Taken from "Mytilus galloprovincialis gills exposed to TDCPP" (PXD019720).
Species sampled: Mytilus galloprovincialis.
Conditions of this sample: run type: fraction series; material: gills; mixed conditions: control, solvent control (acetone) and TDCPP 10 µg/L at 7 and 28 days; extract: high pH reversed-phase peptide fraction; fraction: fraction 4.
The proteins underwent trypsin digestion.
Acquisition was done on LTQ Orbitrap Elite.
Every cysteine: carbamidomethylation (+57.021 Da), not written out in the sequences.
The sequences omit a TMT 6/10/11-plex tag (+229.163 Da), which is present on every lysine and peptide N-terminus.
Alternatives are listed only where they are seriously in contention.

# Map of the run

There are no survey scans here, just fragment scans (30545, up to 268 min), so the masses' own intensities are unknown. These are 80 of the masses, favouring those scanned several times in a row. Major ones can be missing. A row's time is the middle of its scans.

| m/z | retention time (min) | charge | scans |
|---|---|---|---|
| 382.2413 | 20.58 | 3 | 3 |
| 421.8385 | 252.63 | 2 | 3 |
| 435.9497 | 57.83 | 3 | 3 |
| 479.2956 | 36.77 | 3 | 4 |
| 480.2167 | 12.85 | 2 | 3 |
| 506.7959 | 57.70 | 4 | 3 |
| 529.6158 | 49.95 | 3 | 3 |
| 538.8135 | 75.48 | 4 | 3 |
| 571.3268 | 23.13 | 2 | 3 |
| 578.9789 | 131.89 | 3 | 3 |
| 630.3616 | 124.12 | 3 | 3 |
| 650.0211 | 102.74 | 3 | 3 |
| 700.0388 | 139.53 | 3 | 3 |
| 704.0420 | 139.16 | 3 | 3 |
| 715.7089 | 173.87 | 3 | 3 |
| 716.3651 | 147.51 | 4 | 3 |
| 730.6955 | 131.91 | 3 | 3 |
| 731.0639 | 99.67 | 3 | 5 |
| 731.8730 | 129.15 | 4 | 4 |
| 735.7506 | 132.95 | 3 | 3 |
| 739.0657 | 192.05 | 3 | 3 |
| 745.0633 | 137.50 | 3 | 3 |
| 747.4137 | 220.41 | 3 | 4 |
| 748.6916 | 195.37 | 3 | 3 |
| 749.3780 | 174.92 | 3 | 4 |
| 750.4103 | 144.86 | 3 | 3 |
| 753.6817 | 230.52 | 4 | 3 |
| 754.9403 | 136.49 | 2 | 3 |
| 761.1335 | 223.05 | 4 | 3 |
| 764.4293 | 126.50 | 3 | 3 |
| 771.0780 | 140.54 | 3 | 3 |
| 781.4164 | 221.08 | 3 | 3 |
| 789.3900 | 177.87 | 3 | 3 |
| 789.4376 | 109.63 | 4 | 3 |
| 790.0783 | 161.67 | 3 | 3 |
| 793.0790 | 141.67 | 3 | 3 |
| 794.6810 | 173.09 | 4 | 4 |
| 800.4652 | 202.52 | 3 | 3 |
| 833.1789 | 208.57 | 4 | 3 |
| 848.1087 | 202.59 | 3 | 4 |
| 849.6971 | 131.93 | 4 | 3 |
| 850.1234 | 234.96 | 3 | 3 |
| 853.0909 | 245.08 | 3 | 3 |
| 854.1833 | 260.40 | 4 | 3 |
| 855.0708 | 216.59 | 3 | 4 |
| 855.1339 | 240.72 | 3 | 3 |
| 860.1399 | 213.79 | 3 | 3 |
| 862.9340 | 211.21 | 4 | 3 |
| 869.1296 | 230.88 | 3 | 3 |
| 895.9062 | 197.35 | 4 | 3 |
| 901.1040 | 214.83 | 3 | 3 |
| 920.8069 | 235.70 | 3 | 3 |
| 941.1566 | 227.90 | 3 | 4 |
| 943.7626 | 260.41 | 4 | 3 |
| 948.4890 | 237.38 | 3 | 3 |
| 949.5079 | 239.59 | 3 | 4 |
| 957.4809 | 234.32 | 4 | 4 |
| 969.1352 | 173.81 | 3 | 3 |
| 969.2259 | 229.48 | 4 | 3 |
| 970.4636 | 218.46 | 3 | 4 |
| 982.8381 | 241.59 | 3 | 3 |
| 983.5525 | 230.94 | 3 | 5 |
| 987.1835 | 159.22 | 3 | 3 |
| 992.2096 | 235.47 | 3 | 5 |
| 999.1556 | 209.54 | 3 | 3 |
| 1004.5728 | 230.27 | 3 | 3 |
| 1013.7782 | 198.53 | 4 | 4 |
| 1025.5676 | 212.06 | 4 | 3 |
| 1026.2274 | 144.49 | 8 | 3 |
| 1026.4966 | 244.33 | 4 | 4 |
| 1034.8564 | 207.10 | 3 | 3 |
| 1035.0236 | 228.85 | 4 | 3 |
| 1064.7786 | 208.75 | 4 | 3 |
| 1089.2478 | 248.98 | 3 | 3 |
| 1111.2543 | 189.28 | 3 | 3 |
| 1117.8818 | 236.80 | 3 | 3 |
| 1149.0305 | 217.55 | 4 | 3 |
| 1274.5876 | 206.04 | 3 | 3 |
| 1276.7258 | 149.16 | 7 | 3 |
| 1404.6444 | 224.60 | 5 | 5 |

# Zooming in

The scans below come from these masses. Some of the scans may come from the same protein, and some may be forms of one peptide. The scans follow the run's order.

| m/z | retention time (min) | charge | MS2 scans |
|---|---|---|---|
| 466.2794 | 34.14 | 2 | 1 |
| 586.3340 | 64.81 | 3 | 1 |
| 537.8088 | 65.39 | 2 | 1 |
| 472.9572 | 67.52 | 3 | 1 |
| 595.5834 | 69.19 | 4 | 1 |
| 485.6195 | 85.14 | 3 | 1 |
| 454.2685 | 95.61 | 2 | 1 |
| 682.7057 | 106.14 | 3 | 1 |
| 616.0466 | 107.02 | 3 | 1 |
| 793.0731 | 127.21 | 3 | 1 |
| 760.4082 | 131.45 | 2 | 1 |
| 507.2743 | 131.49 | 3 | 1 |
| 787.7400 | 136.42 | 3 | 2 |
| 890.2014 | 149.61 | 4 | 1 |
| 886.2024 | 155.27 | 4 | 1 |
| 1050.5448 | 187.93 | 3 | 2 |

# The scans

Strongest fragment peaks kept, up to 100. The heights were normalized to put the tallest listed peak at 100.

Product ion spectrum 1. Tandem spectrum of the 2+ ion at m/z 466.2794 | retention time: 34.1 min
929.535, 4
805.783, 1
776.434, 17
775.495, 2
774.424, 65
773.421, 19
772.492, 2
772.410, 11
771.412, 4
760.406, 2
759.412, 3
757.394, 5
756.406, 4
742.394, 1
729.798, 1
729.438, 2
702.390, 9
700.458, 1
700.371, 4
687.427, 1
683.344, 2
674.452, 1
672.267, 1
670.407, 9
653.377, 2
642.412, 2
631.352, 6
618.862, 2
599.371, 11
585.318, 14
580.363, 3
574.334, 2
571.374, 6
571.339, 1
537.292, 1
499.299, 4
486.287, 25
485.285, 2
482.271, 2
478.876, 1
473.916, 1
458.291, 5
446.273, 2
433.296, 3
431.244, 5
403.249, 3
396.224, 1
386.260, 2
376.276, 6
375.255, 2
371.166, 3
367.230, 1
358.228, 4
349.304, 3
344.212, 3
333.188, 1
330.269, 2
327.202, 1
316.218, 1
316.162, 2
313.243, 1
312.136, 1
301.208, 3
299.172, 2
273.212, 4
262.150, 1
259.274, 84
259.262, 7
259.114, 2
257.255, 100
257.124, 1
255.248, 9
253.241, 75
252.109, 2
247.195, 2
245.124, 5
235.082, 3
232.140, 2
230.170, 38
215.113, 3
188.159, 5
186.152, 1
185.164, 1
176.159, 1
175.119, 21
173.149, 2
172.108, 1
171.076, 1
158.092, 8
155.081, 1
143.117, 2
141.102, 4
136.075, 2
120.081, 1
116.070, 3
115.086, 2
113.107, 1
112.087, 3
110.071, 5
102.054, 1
Matches:
  AGQLASR: 90%
Protein: GRAM domain-containing protein (MGAL_10B060200, A0A8B6DKA1)
Fragment matches: [(112.087, "imm. R-NH3"), (158.092, "y1-NH3"), (175.119, "y1"), (230.170, "tag ion"), (245.124, "y2-NH3"), (262.150, "y2"), (273.212, "a1"), (301.208, "b1"), (316.162, "y3-NH3"), (333.188, "y3"), (358.228, "b2"), (446.273, "y4"), (458.291, "a3"), (486.287, "b3"), (571.374, "a4"), (574.334, "y5"), (599.371, "b4"), (631.352, "y6"), (642.412, "a5"), (653.377, "b5-NH3"), (670.407, "b5")]

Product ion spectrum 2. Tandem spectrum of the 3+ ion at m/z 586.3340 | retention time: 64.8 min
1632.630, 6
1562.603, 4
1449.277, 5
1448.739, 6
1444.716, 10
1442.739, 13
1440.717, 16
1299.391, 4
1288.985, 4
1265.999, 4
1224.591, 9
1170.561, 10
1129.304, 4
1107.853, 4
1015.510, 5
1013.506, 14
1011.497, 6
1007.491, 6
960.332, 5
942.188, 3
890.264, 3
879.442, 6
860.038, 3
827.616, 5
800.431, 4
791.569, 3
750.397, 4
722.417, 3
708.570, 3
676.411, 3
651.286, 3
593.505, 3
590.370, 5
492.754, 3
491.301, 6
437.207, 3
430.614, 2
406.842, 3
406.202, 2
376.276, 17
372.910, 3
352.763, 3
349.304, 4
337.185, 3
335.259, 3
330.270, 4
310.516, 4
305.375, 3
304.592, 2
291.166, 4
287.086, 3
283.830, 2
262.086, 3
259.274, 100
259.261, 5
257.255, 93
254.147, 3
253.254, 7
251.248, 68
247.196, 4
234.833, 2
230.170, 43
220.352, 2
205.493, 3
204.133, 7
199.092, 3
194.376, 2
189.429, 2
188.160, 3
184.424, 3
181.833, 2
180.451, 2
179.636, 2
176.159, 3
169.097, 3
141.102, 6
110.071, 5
Matches:
  KYQECVDK: 90%
Protein: DnaJ homolog subfamily C member 3 (MGAL_10B059876, A0A8B6BPW4)
Fragment matches: [(230.170, "tag ion"), (376.276, "y1"), (491.301, "y2"), (590.370, "y3"), (750.397, "y4"), (879.442, "y5"), (1007.491, "y6"), (1170.561, "y7")]

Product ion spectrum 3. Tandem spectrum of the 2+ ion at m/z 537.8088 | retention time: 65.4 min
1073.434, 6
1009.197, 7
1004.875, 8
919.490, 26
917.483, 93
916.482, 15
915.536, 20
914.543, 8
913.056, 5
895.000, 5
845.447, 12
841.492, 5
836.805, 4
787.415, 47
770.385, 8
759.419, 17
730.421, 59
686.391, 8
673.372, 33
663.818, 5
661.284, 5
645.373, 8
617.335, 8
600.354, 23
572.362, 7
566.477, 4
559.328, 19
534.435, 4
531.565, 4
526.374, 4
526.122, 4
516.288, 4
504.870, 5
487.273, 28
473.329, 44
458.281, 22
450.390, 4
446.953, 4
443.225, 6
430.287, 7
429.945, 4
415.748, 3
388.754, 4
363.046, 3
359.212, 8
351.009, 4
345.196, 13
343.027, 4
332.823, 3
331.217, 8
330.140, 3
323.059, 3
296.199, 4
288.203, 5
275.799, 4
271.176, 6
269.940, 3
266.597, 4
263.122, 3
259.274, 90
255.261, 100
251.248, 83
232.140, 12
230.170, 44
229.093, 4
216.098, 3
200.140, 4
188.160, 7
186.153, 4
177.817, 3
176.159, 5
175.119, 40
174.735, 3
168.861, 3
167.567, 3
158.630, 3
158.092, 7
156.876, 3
Matches:
  DLTNNIR: 85%
Protein: Rootletin (MGAL_10B030738, A0A8B6DTX0)
Fragment matches: [(158.092, "y1-NH3"), (175.119, "y1"), (230.170, "tag ion"), (271.176, "y2-NH3"), (288.203, "y2"), (330.140, "int(TNN)"), (345.196, "b1"), (430.287, "a2"), (443.225, "int(LTNN)"), (458.281, "b2"), (516.288, "y4"), (559.328, "b3"), (617.335, "y5"), (645.373, "a4"), (673.372, "b4"), (730.421, "y6"), (759.419, "a5"), (770.385, "b5-NH3"), (787.415, "b5")]

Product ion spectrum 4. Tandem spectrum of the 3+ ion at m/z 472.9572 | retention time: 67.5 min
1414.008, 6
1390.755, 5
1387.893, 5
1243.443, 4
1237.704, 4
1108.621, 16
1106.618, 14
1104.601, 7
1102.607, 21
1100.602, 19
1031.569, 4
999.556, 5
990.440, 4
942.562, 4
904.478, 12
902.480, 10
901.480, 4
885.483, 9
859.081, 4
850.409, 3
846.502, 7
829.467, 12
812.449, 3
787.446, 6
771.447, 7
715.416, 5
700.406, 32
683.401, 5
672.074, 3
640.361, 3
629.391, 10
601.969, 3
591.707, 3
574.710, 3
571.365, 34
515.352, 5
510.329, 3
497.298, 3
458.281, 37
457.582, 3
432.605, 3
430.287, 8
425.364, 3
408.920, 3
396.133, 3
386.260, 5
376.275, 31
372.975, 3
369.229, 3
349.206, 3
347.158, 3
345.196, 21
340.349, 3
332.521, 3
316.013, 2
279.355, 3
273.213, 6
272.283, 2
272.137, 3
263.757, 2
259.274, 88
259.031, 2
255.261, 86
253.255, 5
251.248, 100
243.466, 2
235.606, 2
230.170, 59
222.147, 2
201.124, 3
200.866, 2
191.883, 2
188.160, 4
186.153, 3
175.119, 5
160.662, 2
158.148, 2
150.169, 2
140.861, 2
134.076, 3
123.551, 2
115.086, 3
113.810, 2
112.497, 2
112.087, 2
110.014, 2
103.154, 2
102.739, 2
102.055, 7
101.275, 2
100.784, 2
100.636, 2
Matches:
  DLIEANRK: 99%
Protein: Rootletin (MGAL_10B030738, A0A8B6DTX0)
Fragment matches: [(102.055, "imm. E"), (112.087, "imm. R-NH3"), (230.170, "tag ion"), (345.196, "b1"), (376.275, "y1"), (430.287, "a2"), (458.281, "b2"), (515.352, "y2-NH3"), (571.365, "b3"), (629.391, "y3-NH3"), (700.406, "b4"), (771.447, "b5"), (829.467, "y5-NH3"), (846.502, "y5"), (885.483, "b6"), (942.562, "y6-NH3")]

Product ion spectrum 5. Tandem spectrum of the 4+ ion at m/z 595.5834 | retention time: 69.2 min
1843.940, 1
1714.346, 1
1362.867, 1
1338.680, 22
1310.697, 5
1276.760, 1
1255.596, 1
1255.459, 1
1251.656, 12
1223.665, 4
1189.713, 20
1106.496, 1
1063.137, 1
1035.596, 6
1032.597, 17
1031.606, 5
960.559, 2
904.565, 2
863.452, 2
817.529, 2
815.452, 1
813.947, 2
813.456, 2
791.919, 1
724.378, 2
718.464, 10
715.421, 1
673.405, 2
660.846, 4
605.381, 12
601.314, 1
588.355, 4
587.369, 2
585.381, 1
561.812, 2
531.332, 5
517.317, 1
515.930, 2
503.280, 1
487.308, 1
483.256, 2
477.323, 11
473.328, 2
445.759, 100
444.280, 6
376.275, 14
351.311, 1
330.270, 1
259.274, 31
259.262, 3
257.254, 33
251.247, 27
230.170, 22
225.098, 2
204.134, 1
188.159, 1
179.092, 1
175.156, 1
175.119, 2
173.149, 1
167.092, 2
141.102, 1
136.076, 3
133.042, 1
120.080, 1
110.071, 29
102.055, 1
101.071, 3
Matches:
  EKYGEGESHSVIQTK: 99%
Protein: Metallo-beta-lactamase domain-containing protein (MGAL_10B030571, A0A8B6DMT6)
Fragment matches: [(101.071, "imm. Q"), (102.055, "imm. E"), (110.071, "imm. H"), (136.076, "imm. Y"), (230.170, "tag ion"), (376.275, "y1"), (477.323, "y2"), (561.812, "b6^2+"), (587.369, "y3-H2O"), (588.355, "y3-NH3"), (605.381, "y3"), (660.846, "b8-H2O^2+"), (718.464, "y4"), (817.529, "y5"), (904.565, "y6"), (1223.665, "a7"), (1251.656, "b7"), (1310.697, "a8"), (1338.680, "b8")]

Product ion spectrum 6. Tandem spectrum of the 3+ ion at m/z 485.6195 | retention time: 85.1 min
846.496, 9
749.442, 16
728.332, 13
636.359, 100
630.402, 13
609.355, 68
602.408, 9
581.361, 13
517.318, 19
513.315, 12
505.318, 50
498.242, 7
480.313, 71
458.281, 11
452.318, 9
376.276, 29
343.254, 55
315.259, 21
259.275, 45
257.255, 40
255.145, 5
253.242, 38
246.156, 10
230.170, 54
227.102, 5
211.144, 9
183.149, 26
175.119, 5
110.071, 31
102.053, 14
Matches:
  IHEPIMEK: 99%
Protein: Eukaryotic translation initiation factor 3 subunit A (MGAL_10B047468, A0A8B6EYI6)
Fragment matches: [(102.053, "imm. E"), (110.071, "imm. H"), (183.149, "int(PI-CO)"), (211.144, "int(PI)"), (227.102, "int(EP)"), (230.170, "tag ion"), (315.259, "a1"), (343.254, "b1"), (376.276, "y1"), (452.318, "a2"), (480.313, "b2"), (505.318, "y2"), (581.361, "a3"), (609.355, "b3"), (636.359, "y3"), (749.442, "y4"), (846.496, "y5")]

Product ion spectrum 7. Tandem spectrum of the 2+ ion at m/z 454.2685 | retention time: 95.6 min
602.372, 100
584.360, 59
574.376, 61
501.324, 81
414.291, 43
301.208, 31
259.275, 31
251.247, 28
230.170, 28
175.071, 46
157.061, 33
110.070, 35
Matches:
  ALSTISS: 60%
Protein: UMP-CMP kinase (MGAL_10B055101, A0A8B6DMU9), if the peptide is right
Fragment matches: [(175.071, "y2-H2O"), (230.170, "tag ion"), (301.208, "b1"), (414.291, "b2"), (501.324, "b3"), (574.376, "a4"), (584.360, "b4-H2O"), (602.372, "b4")]

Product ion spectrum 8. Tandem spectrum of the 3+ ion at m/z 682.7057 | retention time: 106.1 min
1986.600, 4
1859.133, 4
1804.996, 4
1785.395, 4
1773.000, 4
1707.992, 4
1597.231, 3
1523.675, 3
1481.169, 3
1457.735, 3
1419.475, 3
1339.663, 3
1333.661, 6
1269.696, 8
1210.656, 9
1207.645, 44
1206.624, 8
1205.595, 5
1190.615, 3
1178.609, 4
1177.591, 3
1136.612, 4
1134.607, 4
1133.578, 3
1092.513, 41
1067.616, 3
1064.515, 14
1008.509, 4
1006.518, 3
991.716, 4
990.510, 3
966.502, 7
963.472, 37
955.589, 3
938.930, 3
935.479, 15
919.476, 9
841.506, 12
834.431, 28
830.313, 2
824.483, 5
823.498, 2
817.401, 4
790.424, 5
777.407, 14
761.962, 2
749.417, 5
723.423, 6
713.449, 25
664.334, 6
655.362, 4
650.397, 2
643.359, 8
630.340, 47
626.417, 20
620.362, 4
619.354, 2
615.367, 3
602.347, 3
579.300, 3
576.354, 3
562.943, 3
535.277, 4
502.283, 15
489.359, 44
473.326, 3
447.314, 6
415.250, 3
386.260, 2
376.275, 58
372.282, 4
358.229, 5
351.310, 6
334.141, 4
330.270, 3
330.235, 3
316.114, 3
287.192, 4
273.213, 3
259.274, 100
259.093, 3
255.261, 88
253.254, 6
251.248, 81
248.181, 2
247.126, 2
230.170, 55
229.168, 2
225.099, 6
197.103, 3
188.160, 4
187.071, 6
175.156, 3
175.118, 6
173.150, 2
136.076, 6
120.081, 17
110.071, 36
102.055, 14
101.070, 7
Matches:
  QGSQFGEEIQSHIK: 99%
Protein: UMP-CMP kinase (MGAL_10B055101, A0A8B6DMU9)
Fragment matches: [(101.070, "imm. Q"), (102.055, "imm. E"), (110.071, "imm. H"), (120.081, "imm. F"), (230.170, "tag ion"), (316.114, "int(GEE)"), (330.235, "a1"), (334.141, "int(FGE)"), (358.229, "b1"), (376.275, "y1"), (415.250, "b2"), (489.359, "y2"), (502.283, "b3"), (602.347, "a4"), (626.417, "y3"), (630.340, "b4"), (713.449, "y4"), (749.417, "a5"), (777.407, "b5"), (817.401, "b6-NH3"), (823.498, "y5-H2O"), (824.483, "y5-NH3"), (834.431, "b6"), (841.506, "y5"), (935.479, "a7"), (963.472, "b7"), (1064.515, "a8"), (1092.513, "b8"), (1205.595, "b9"), (1269.696, "y9"), (1333.661, "b10")]

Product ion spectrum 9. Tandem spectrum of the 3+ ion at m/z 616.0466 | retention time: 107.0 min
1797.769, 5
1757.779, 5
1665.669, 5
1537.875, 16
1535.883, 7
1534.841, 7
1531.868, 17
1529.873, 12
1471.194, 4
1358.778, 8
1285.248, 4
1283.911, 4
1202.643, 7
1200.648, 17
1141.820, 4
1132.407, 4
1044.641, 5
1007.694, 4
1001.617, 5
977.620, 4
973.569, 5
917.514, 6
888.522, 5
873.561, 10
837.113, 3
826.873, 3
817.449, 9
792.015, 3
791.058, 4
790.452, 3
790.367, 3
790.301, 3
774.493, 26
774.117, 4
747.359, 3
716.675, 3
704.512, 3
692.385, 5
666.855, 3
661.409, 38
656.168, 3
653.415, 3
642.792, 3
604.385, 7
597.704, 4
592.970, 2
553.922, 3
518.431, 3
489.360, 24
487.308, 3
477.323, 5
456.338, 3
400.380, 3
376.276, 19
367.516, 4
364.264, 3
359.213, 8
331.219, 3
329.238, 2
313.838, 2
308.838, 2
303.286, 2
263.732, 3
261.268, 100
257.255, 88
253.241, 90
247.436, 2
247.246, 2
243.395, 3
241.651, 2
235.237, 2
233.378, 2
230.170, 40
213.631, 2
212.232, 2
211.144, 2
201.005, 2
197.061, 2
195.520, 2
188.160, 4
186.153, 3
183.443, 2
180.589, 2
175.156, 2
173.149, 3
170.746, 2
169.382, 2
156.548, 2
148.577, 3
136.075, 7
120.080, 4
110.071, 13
Matches:
  EKEQVLGDLK: 99%
Protein: alanine transaminase (MGAL_10B083291, A0A8B6CBI6)
Fragment matches: [(230.170, "tag ion"), (331.219, "a1"), (359.213, "b1"), (376.276, "y1"), (489.360, "y2"), (604.385, "y3"), (661.409, "y4"), (774.493, "y5"), (873.561, "y6"), (973.569, "b4"), (1001.617, "y7")]

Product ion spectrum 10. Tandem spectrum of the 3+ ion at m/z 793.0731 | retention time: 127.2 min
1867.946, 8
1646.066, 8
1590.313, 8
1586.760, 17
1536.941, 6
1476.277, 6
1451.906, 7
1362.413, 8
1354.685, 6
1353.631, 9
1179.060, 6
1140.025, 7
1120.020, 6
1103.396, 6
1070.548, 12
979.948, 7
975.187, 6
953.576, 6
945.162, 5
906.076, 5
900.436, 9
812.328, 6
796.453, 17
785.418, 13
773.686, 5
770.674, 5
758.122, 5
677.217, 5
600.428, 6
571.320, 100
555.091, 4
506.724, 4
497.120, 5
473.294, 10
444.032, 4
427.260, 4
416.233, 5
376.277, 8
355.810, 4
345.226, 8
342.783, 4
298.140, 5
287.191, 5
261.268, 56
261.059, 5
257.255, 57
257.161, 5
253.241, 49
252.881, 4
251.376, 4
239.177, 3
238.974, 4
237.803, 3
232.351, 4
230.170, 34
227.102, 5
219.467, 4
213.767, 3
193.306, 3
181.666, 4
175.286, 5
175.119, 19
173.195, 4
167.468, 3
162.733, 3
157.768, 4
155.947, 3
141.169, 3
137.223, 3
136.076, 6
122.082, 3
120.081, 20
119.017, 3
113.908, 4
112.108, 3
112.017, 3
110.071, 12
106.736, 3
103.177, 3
Matches:
  GVSPSRFEM(ox)AAVDVDPEAVR: 90%
Protein: Rootletin (MGAL_10B030738, A0A8B6DTX0)
Fragment matches: [(120.081, "imm. F"), (175.119, "y1"), (230.170, "tag ion"), (257.161, "y2-NH3"), (287.191, "b1"), (298.140, "int(PEA)"), (345.226, "y3"), (473.294, "b3"), (571.320, "y5"), (785.418, "y7"), (796.453, "b6-NH3"), (900.436, "y8"), (1070.548, "y10")]

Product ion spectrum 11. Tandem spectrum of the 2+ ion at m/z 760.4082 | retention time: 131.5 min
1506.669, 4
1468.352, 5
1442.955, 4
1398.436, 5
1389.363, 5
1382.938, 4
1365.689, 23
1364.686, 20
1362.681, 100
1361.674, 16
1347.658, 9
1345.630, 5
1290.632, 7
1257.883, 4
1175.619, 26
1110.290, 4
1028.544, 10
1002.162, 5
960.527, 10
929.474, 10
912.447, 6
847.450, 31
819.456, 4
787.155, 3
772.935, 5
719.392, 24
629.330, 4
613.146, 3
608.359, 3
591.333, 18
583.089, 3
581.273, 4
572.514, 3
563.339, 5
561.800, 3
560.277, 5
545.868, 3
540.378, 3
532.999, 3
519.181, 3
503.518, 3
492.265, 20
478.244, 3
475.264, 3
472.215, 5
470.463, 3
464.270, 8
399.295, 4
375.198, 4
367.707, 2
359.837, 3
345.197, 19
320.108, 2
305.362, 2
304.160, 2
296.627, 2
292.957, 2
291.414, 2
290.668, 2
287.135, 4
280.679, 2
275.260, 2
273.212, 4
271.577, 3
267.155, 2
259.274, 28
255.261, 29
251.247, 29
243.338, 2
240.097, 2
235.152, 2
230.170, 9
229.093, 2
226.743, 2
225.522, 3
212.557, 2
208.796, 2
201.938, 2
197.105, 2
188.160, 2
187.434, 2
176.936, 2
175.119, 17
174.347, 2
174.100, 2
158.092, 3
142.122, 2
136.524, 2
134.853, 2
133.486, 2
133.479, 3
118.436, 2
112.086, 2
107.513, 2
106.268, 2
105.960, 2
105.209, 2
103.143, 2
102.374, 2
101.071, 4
Matches:
  DFVQQLANAER: 99%
Protein: Rootletin (MGAL_10B030738, A0A8B6DTX0)
Fragment matches: [(101.071, "imm. Q"), (112.086, "imm. R-NH3"), (158.092, "y1-NH3"), (175.119, "y1"), (230.170, "tag ion"), (287.135, "y2-NH3"), (304.160, "y2"), (345.197, "b1"), (375.198, "y3"), (464.270, "a2"), (472.215, "y4-NH3"), (492.265, "b2"), (560.277, "y5"), (563.339, "a3"), (591.333, "b3"), (719.392, "b4"), (819.456, "a5"), (847.450, "b5"), (912.447, "y8-NH3"), (929.474, "y8"), (960.527, "b6"), (1028.544, "y9"), (1175.619, "y10")]

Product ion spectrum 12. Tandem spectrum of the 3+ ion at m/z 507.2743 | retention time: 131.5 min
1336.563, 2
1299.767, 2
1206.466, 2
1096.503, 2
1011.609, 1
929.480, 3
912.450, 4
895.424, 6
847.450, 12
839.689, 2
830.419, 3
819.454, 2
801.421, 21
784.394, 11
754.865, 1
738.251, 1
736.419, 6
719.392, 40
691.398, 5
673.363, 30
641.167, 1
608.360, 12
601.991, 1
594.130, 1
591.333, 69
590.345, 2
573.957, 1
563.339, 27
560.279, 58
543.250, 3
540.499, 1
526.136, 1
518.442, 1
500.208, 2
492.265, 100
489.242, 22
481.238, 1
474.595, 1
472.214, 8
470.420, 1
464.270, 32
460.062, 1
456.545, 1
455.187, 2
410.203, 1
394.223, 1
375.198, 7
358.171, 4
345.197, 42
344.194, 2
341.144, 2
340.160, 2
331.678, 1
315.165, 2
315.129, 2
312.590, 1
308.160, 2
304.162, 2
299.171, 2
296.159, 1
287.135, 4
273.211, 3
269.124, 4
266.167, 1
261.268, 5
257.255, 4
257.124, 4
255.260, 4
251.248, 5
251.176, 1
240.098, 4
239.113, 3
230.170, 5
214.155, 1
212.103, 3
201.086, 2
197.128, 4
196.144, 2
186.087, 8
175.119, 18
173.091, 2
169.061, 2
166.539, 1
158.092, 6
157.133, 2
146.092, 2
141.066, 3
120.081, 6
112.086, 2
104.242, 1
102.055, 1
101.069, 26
The same neutral mass as scan 11, at another charge and at about the same time. The peaks in common include that scan's b3, b4, b5, y1, y2, y3, y5 and y8.
Matches:
  DFVQQLANAER: 99%
Protein: Rootletin (MGAL_10B030738, A0A8B6DTX0)
Fragment matches: [(101.069, "imm. Q"), (102.055, "imm. E"), (112.086, "imm. R-NH3"), (120.081, "imm. F"), (158.092, "y1-NH3"), (173.091, "int(AE-CO)"), (175.119, "y1"), (186.087, "int(AN)"), (201.086, "int(AE)"), (230.170, "tag ion"), (257.124, "int(QQ)"), (287.135, "y2-NH3"), (299.171, "int(LAN)"), (304.162, "y2"), (315.129, "int(NAE)"), (345.197, "b1"), (358.171, "y3-NH3"), (375.198, "y3"), (464.270, "a2"), (472.214, "y4-NH3"), (489.242, "y4"), (492.265, "b2"), (543.250, "y5-NH3"), (560.279, "y5"), (563.339, "a3"), (591.333, "b3"), (673.363, "y6"), (691.398, "a4"), (719.392, "b4"), (784.394, "y7-NH3"), (801.421, "y7"), (819.454, "a5"), (830.419, "b5-NH3"), (847.450, "b5"), (912.450, "y8-NH3"), (929.480, "y8")]

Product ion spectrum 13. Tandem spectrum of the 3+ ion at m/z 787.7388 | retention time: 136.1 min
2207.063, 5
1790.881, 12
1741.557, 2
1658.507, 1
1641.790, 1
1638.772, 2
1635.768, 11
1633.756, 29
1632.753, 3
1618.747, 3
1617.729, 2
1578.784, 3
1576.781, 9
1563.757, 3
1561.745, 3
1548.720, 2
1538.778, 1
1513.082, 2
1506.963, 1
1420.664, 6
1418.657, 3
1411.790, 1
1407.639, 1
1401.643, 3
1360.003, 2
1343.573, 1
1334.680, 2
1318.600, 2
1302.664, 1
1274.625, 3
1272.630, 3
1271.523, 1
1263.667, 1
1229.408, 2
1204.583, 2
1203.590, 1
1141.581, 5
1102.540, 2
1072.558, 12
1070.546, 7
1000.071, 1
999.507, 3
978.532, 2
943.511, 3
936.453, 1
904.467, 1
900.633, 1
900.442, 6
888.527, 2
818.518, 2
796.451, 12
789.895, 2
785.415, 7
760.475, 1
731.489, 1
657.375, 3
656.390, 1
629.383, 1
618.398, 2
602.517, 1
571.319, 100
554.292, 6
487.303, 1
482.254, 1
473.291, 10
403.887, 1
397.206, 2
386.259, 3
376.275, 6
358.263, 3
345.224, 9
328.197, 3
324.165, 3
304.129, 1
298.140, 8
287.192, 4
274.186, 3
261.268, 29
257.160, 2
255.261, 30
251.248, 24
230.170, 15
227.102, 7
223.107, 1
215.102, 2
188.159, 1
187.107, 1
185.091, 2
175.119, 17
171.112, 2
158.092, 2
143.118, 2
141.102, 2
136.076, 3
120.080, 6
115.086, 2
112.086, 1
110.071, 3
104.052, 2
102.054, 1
Compared with scan 10, this peptide measures about 16.00 Da lighter. Recurring here: scan 10's b1, b3, y1, y3, y5, y7, y8 and y10.
Matches:
  GVSPSRFEMAAVDVDPEAVR: 99%
Protein: Rootletin (MGAL_10B030738, A0A8B6DTX0)
Fragment matches: [(102.054, "imm. E"), (104.052, "imm. M"), (112.086, "imm. R-NH3"), (120.080, "imm. F"), (143.118, "int(AV-CO)"), (158.092, "y1-NH3"), (171.112, "int(AV)"), (175.119, "y1"), (185.091, "int(SP)"), (187.107, "int(VS)"), (215.102, "int(VD)"), (227.102, "int(PE)"), (230.170, "tag ion"), (257.160, "y2-NH3"), (274.186, "y2"), (287.192, "b1"), (298.140, "int(PEA)"), (328.197, "y3-NH3"), (345.224, "y3"), (358.263, "a2"), (386.259, "b2"), (397.206, "int(PEAV)"), (473.291, "b3"), (554.292, "y5-NH3"), (571.319, "y5"), (629.383, "a5"), (657.375, "b5"), (785.415, "y7"), (796.451, "b6-NH3"), (900.442, "y8"), (936.453, "y17-NH3^2+"), (943.511, "b7-NH3"), (999.507, "y9"), (1070.546, "y10"), (1072.558, "b8-NH3"), (1141.581, "y11"), (1203.590, "b9-NH3"), (1204.583, "b9-NH3 iso1"), (1272.630, "y12"), (1274.625, "b10-NH3"), (1548.720, "y14"), (1576.781, "b13"), (1790.881, "b15")]

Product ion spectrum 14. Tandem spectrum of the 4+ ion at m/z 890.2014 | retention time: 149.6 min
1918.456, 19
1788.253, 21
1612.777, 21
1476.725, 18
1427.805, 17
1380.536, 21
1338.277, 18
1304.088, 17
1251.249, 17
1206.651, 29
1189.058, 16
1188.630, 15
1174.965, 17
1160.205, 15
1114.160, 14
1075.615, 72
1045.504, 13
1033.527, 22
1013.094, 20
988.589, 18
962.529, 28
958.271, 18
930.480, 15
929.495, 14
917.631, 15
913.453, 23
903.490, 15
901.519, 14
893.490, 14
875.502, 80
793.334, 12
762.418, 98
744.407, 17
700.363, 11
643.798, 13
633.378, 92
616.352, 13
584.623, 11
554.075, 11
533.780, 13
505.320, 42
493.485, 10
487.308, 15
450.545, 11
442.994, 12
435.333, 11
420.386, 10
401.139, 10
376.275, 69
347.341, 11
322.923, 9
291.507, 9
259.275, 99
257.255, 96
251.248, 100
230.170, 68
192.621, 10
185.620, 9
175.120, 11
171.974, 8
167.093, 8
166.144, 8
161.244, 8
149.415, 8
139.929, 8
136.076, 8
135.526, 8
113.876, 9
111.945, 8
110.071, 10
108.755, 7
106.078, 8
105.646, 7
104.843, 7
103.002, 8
Matches:
  DRDNSLMM(ox)AENDKQQTMSLLEQEK: 50%
  DRDNSLM(ox)MAENDKQQTMSLLEQEK: 35%
The fragments leave the site open.
Protein: Rootletin (MGAL_10B030738, A0A8B6DTX0)
Fragment matches, assuming the first: [(230.170, "tag ion"), (376.275, "y1"), (487.308, "y2-H2O"), (505.320, "y2"), (616.352, "y3-NH3"), (633.378, "y3"), (744.407, "y4-H2O"), (762.418, "y4"), (875.502, "y5"), (913.453, "b6-NH3"), (930.480, "b6"), (988.589, "y6"), (1075.615, "y7"), (1206.651, "y8")]

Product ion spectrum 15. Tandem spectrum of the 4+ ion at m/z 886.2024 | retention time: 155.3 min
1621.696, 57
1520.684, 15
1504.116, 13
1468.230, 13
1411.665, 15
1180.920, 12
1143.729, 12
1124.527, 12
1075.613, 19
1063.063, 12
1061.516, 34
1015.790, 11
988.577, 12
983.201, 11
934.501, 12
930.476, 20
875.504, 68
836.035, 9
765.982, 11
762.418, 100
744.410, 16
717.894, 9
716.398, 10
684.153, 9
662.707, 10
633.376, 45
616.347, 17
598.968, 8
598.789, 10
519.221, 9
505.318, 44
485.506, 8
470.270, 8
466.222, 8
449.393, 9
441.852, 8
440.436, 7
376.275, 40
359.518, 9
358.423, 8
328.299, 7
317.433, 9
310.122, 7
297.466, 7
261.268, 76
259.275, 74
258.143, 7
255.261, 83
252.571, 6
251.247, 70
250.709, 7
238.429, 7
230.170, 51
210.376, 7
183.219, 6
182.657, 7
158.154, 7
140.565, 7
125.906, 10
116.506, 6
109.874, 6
Matches:
  DRDNSLMMAENDKQQTMSLLEQEK: 90%
Protein: Rootletin (MGAL_10B030738, A0A8B6DTX0)
Fragment matches: [(230.170, "tag ion"), (376.275, "y1"), (505.318, "y2"), (616.347, "y3-NH3"), (633.376, "y3"), (744.410, "y4-H2O"), (762.418, "y4"), (875.504, "y5"), (930.476, "b6"), (988.577, "y6"), (1061.516, "b7"), (1075.613, "y7"), (1621.696, "b12")]

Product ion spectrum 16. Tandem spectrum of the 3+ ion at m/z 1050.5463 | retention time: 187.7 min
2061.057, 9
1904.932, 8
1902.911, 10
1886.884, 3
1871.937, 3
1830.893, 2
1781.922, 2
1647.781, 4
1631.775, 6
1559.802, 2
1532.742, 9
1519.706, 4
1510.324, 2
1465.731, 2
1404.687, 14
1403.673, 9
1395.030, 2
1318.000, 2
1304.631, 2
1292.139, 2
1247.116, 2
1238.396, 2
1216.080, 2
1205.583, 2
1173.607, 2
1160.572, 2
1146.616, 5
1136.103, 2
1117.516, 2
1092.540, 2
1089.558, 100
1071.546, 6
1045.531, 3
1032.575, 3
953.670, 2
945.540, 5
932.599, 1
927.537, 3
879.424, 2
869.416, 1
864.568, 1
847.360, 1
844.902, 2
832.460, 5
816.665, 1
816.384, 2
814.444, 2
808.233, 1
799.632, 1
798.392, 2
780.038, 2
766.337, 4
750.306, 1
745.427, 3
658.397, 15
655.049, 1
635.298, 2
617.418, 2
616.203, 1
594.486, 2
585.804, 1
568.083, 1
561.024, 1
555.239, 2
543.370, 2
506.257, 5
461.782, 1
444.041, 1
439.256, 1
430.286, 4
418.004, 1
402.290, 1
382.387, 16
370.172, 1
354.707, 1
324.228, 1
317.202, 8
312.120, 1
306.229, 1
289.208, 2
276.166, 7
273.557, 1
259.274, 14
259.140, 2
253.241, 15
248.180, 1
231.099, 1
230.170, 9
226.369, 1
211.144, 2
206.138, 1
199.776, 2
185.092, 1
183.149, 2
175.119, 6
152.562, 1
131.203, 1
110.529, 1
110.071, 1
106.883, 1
Matches:
  SILDSSLSNVTRDQSLDPLIMETETR: 99%
Protein: Rootletin (MGAL_10B045041, A0A8B6DSH5)
Fragment matches: [(175.119, "y1"), (183.149, "int(PL-CO)"), (211.144, "int(PL)"), (230.170, "tag ion"), (231.099, "int(ET)"), (259.140, "y2-NH3"), (276.166, "y2"), (289.208, "a1"), (317.202, "b1"), (324.228, "int(PLI)"), (402.290, "a2"), (430.286, "b2"), (439.256, "int(LDPL)"), (506.257, "y4"), (543.370, "b3"), (635.298, "y5"), (658.397, "b4"), (745.427, "b5"), (766.337, "y6"), (814.444, "b6-H2O"), (832.460, "b6"), (879.424, "y7"), (927.537, "b7-H2O"), (945.540, "b7"), (1032.575, "b8"), (1071.546, "y9-H2O"), (1089.558, "y9"), (1136.103, "b19^2+"), (1146.616, "b9"), (1404.687, "y12"), (1532.742, "y13"), (1647.781, "y14"), (1904.932, "y16"), (2061.057, "b17")]

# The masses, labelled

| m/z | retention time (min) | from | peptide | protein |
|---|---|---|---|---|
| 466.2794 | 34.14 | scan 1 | AGQLASR | GRAM domain-containing protein (A0A8B6DKA1) |
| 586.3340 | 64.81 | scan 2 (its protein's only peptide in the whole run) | KYQECVDK | DnaJ homolog subfamily C member 3 (A0A8B6BPW4) (rests on one peptide) |
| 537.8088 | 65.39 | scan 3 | DLTNNIR | Rootletin (A0A8B6DTX0) |
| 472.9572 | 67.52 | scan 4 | DLIEANRK | Rootletin (A0A8B6DTX0) |
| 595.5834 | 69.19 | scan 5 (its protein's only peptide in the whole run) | EKYGEGESHSVIQTK | Metallo-beta-lactamase domain-containing protein (A0A8B6DMT6) (rests on one peptide) |
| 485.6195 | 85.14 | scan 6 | IHEPIMEK | Eukaryotic translation initiation factor 3 subunit A (A0A8B6EYI6) |
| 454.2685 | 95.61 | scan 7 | ALSTISS (uncertain) | UMP-CMP kinase (A0A8B6DMU9), if the peptide is right |
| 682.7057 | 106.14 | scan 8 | QGSQFGEEIQSHIK | UMP-CMP kinase (A0A8B6DMU9) |
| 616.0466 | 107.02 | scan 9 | EKEQVLGDLK | alanine transaminase (A0A8B6CBI6) |
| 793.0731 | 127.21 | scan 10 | GVSPSRFEM(ox)AAVDVDPEAVR | Rootletin (A0A8B6DTX0) |
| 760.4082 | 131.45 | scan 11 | DFVQQLANAER | Rootletin (A0A8B6DTX0) |
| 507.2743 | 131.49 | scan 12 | DFVQQLANAER | Rootletin (A0A8B6DTX0) |
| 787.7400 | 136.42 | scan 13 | GVSPSRFEMAAVDVDPEAVR | Rootletin (A0A8B6DTX0) |
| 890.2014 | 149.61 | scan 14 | DRDNSLMM(ox)AENDKQQTMSLLEQEK (site uncertain) | Rootletin (A0A8B6DTX0) |
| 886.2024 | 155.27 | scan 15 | DRDNSLMMAENDKQQTMSLLEQEK | Rootletin (A0A8B6DTX0) |
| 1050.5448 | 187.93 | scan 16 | SILDSSLSNVTRDQSLDPLIMETETR | Rootletin (A0A8B6DSH5) |

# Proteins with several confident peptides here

- Scans 3, 4, 10, 11, 12, 13, 14 and 15: 5 peptides of Rootletin (MGAL_10B030738, A0A8B6DTX0). These scans cover residues 1087-1110, 1176-1182, 1215-1222, 1549-1568 and 1573-1583 of its 1630 residues.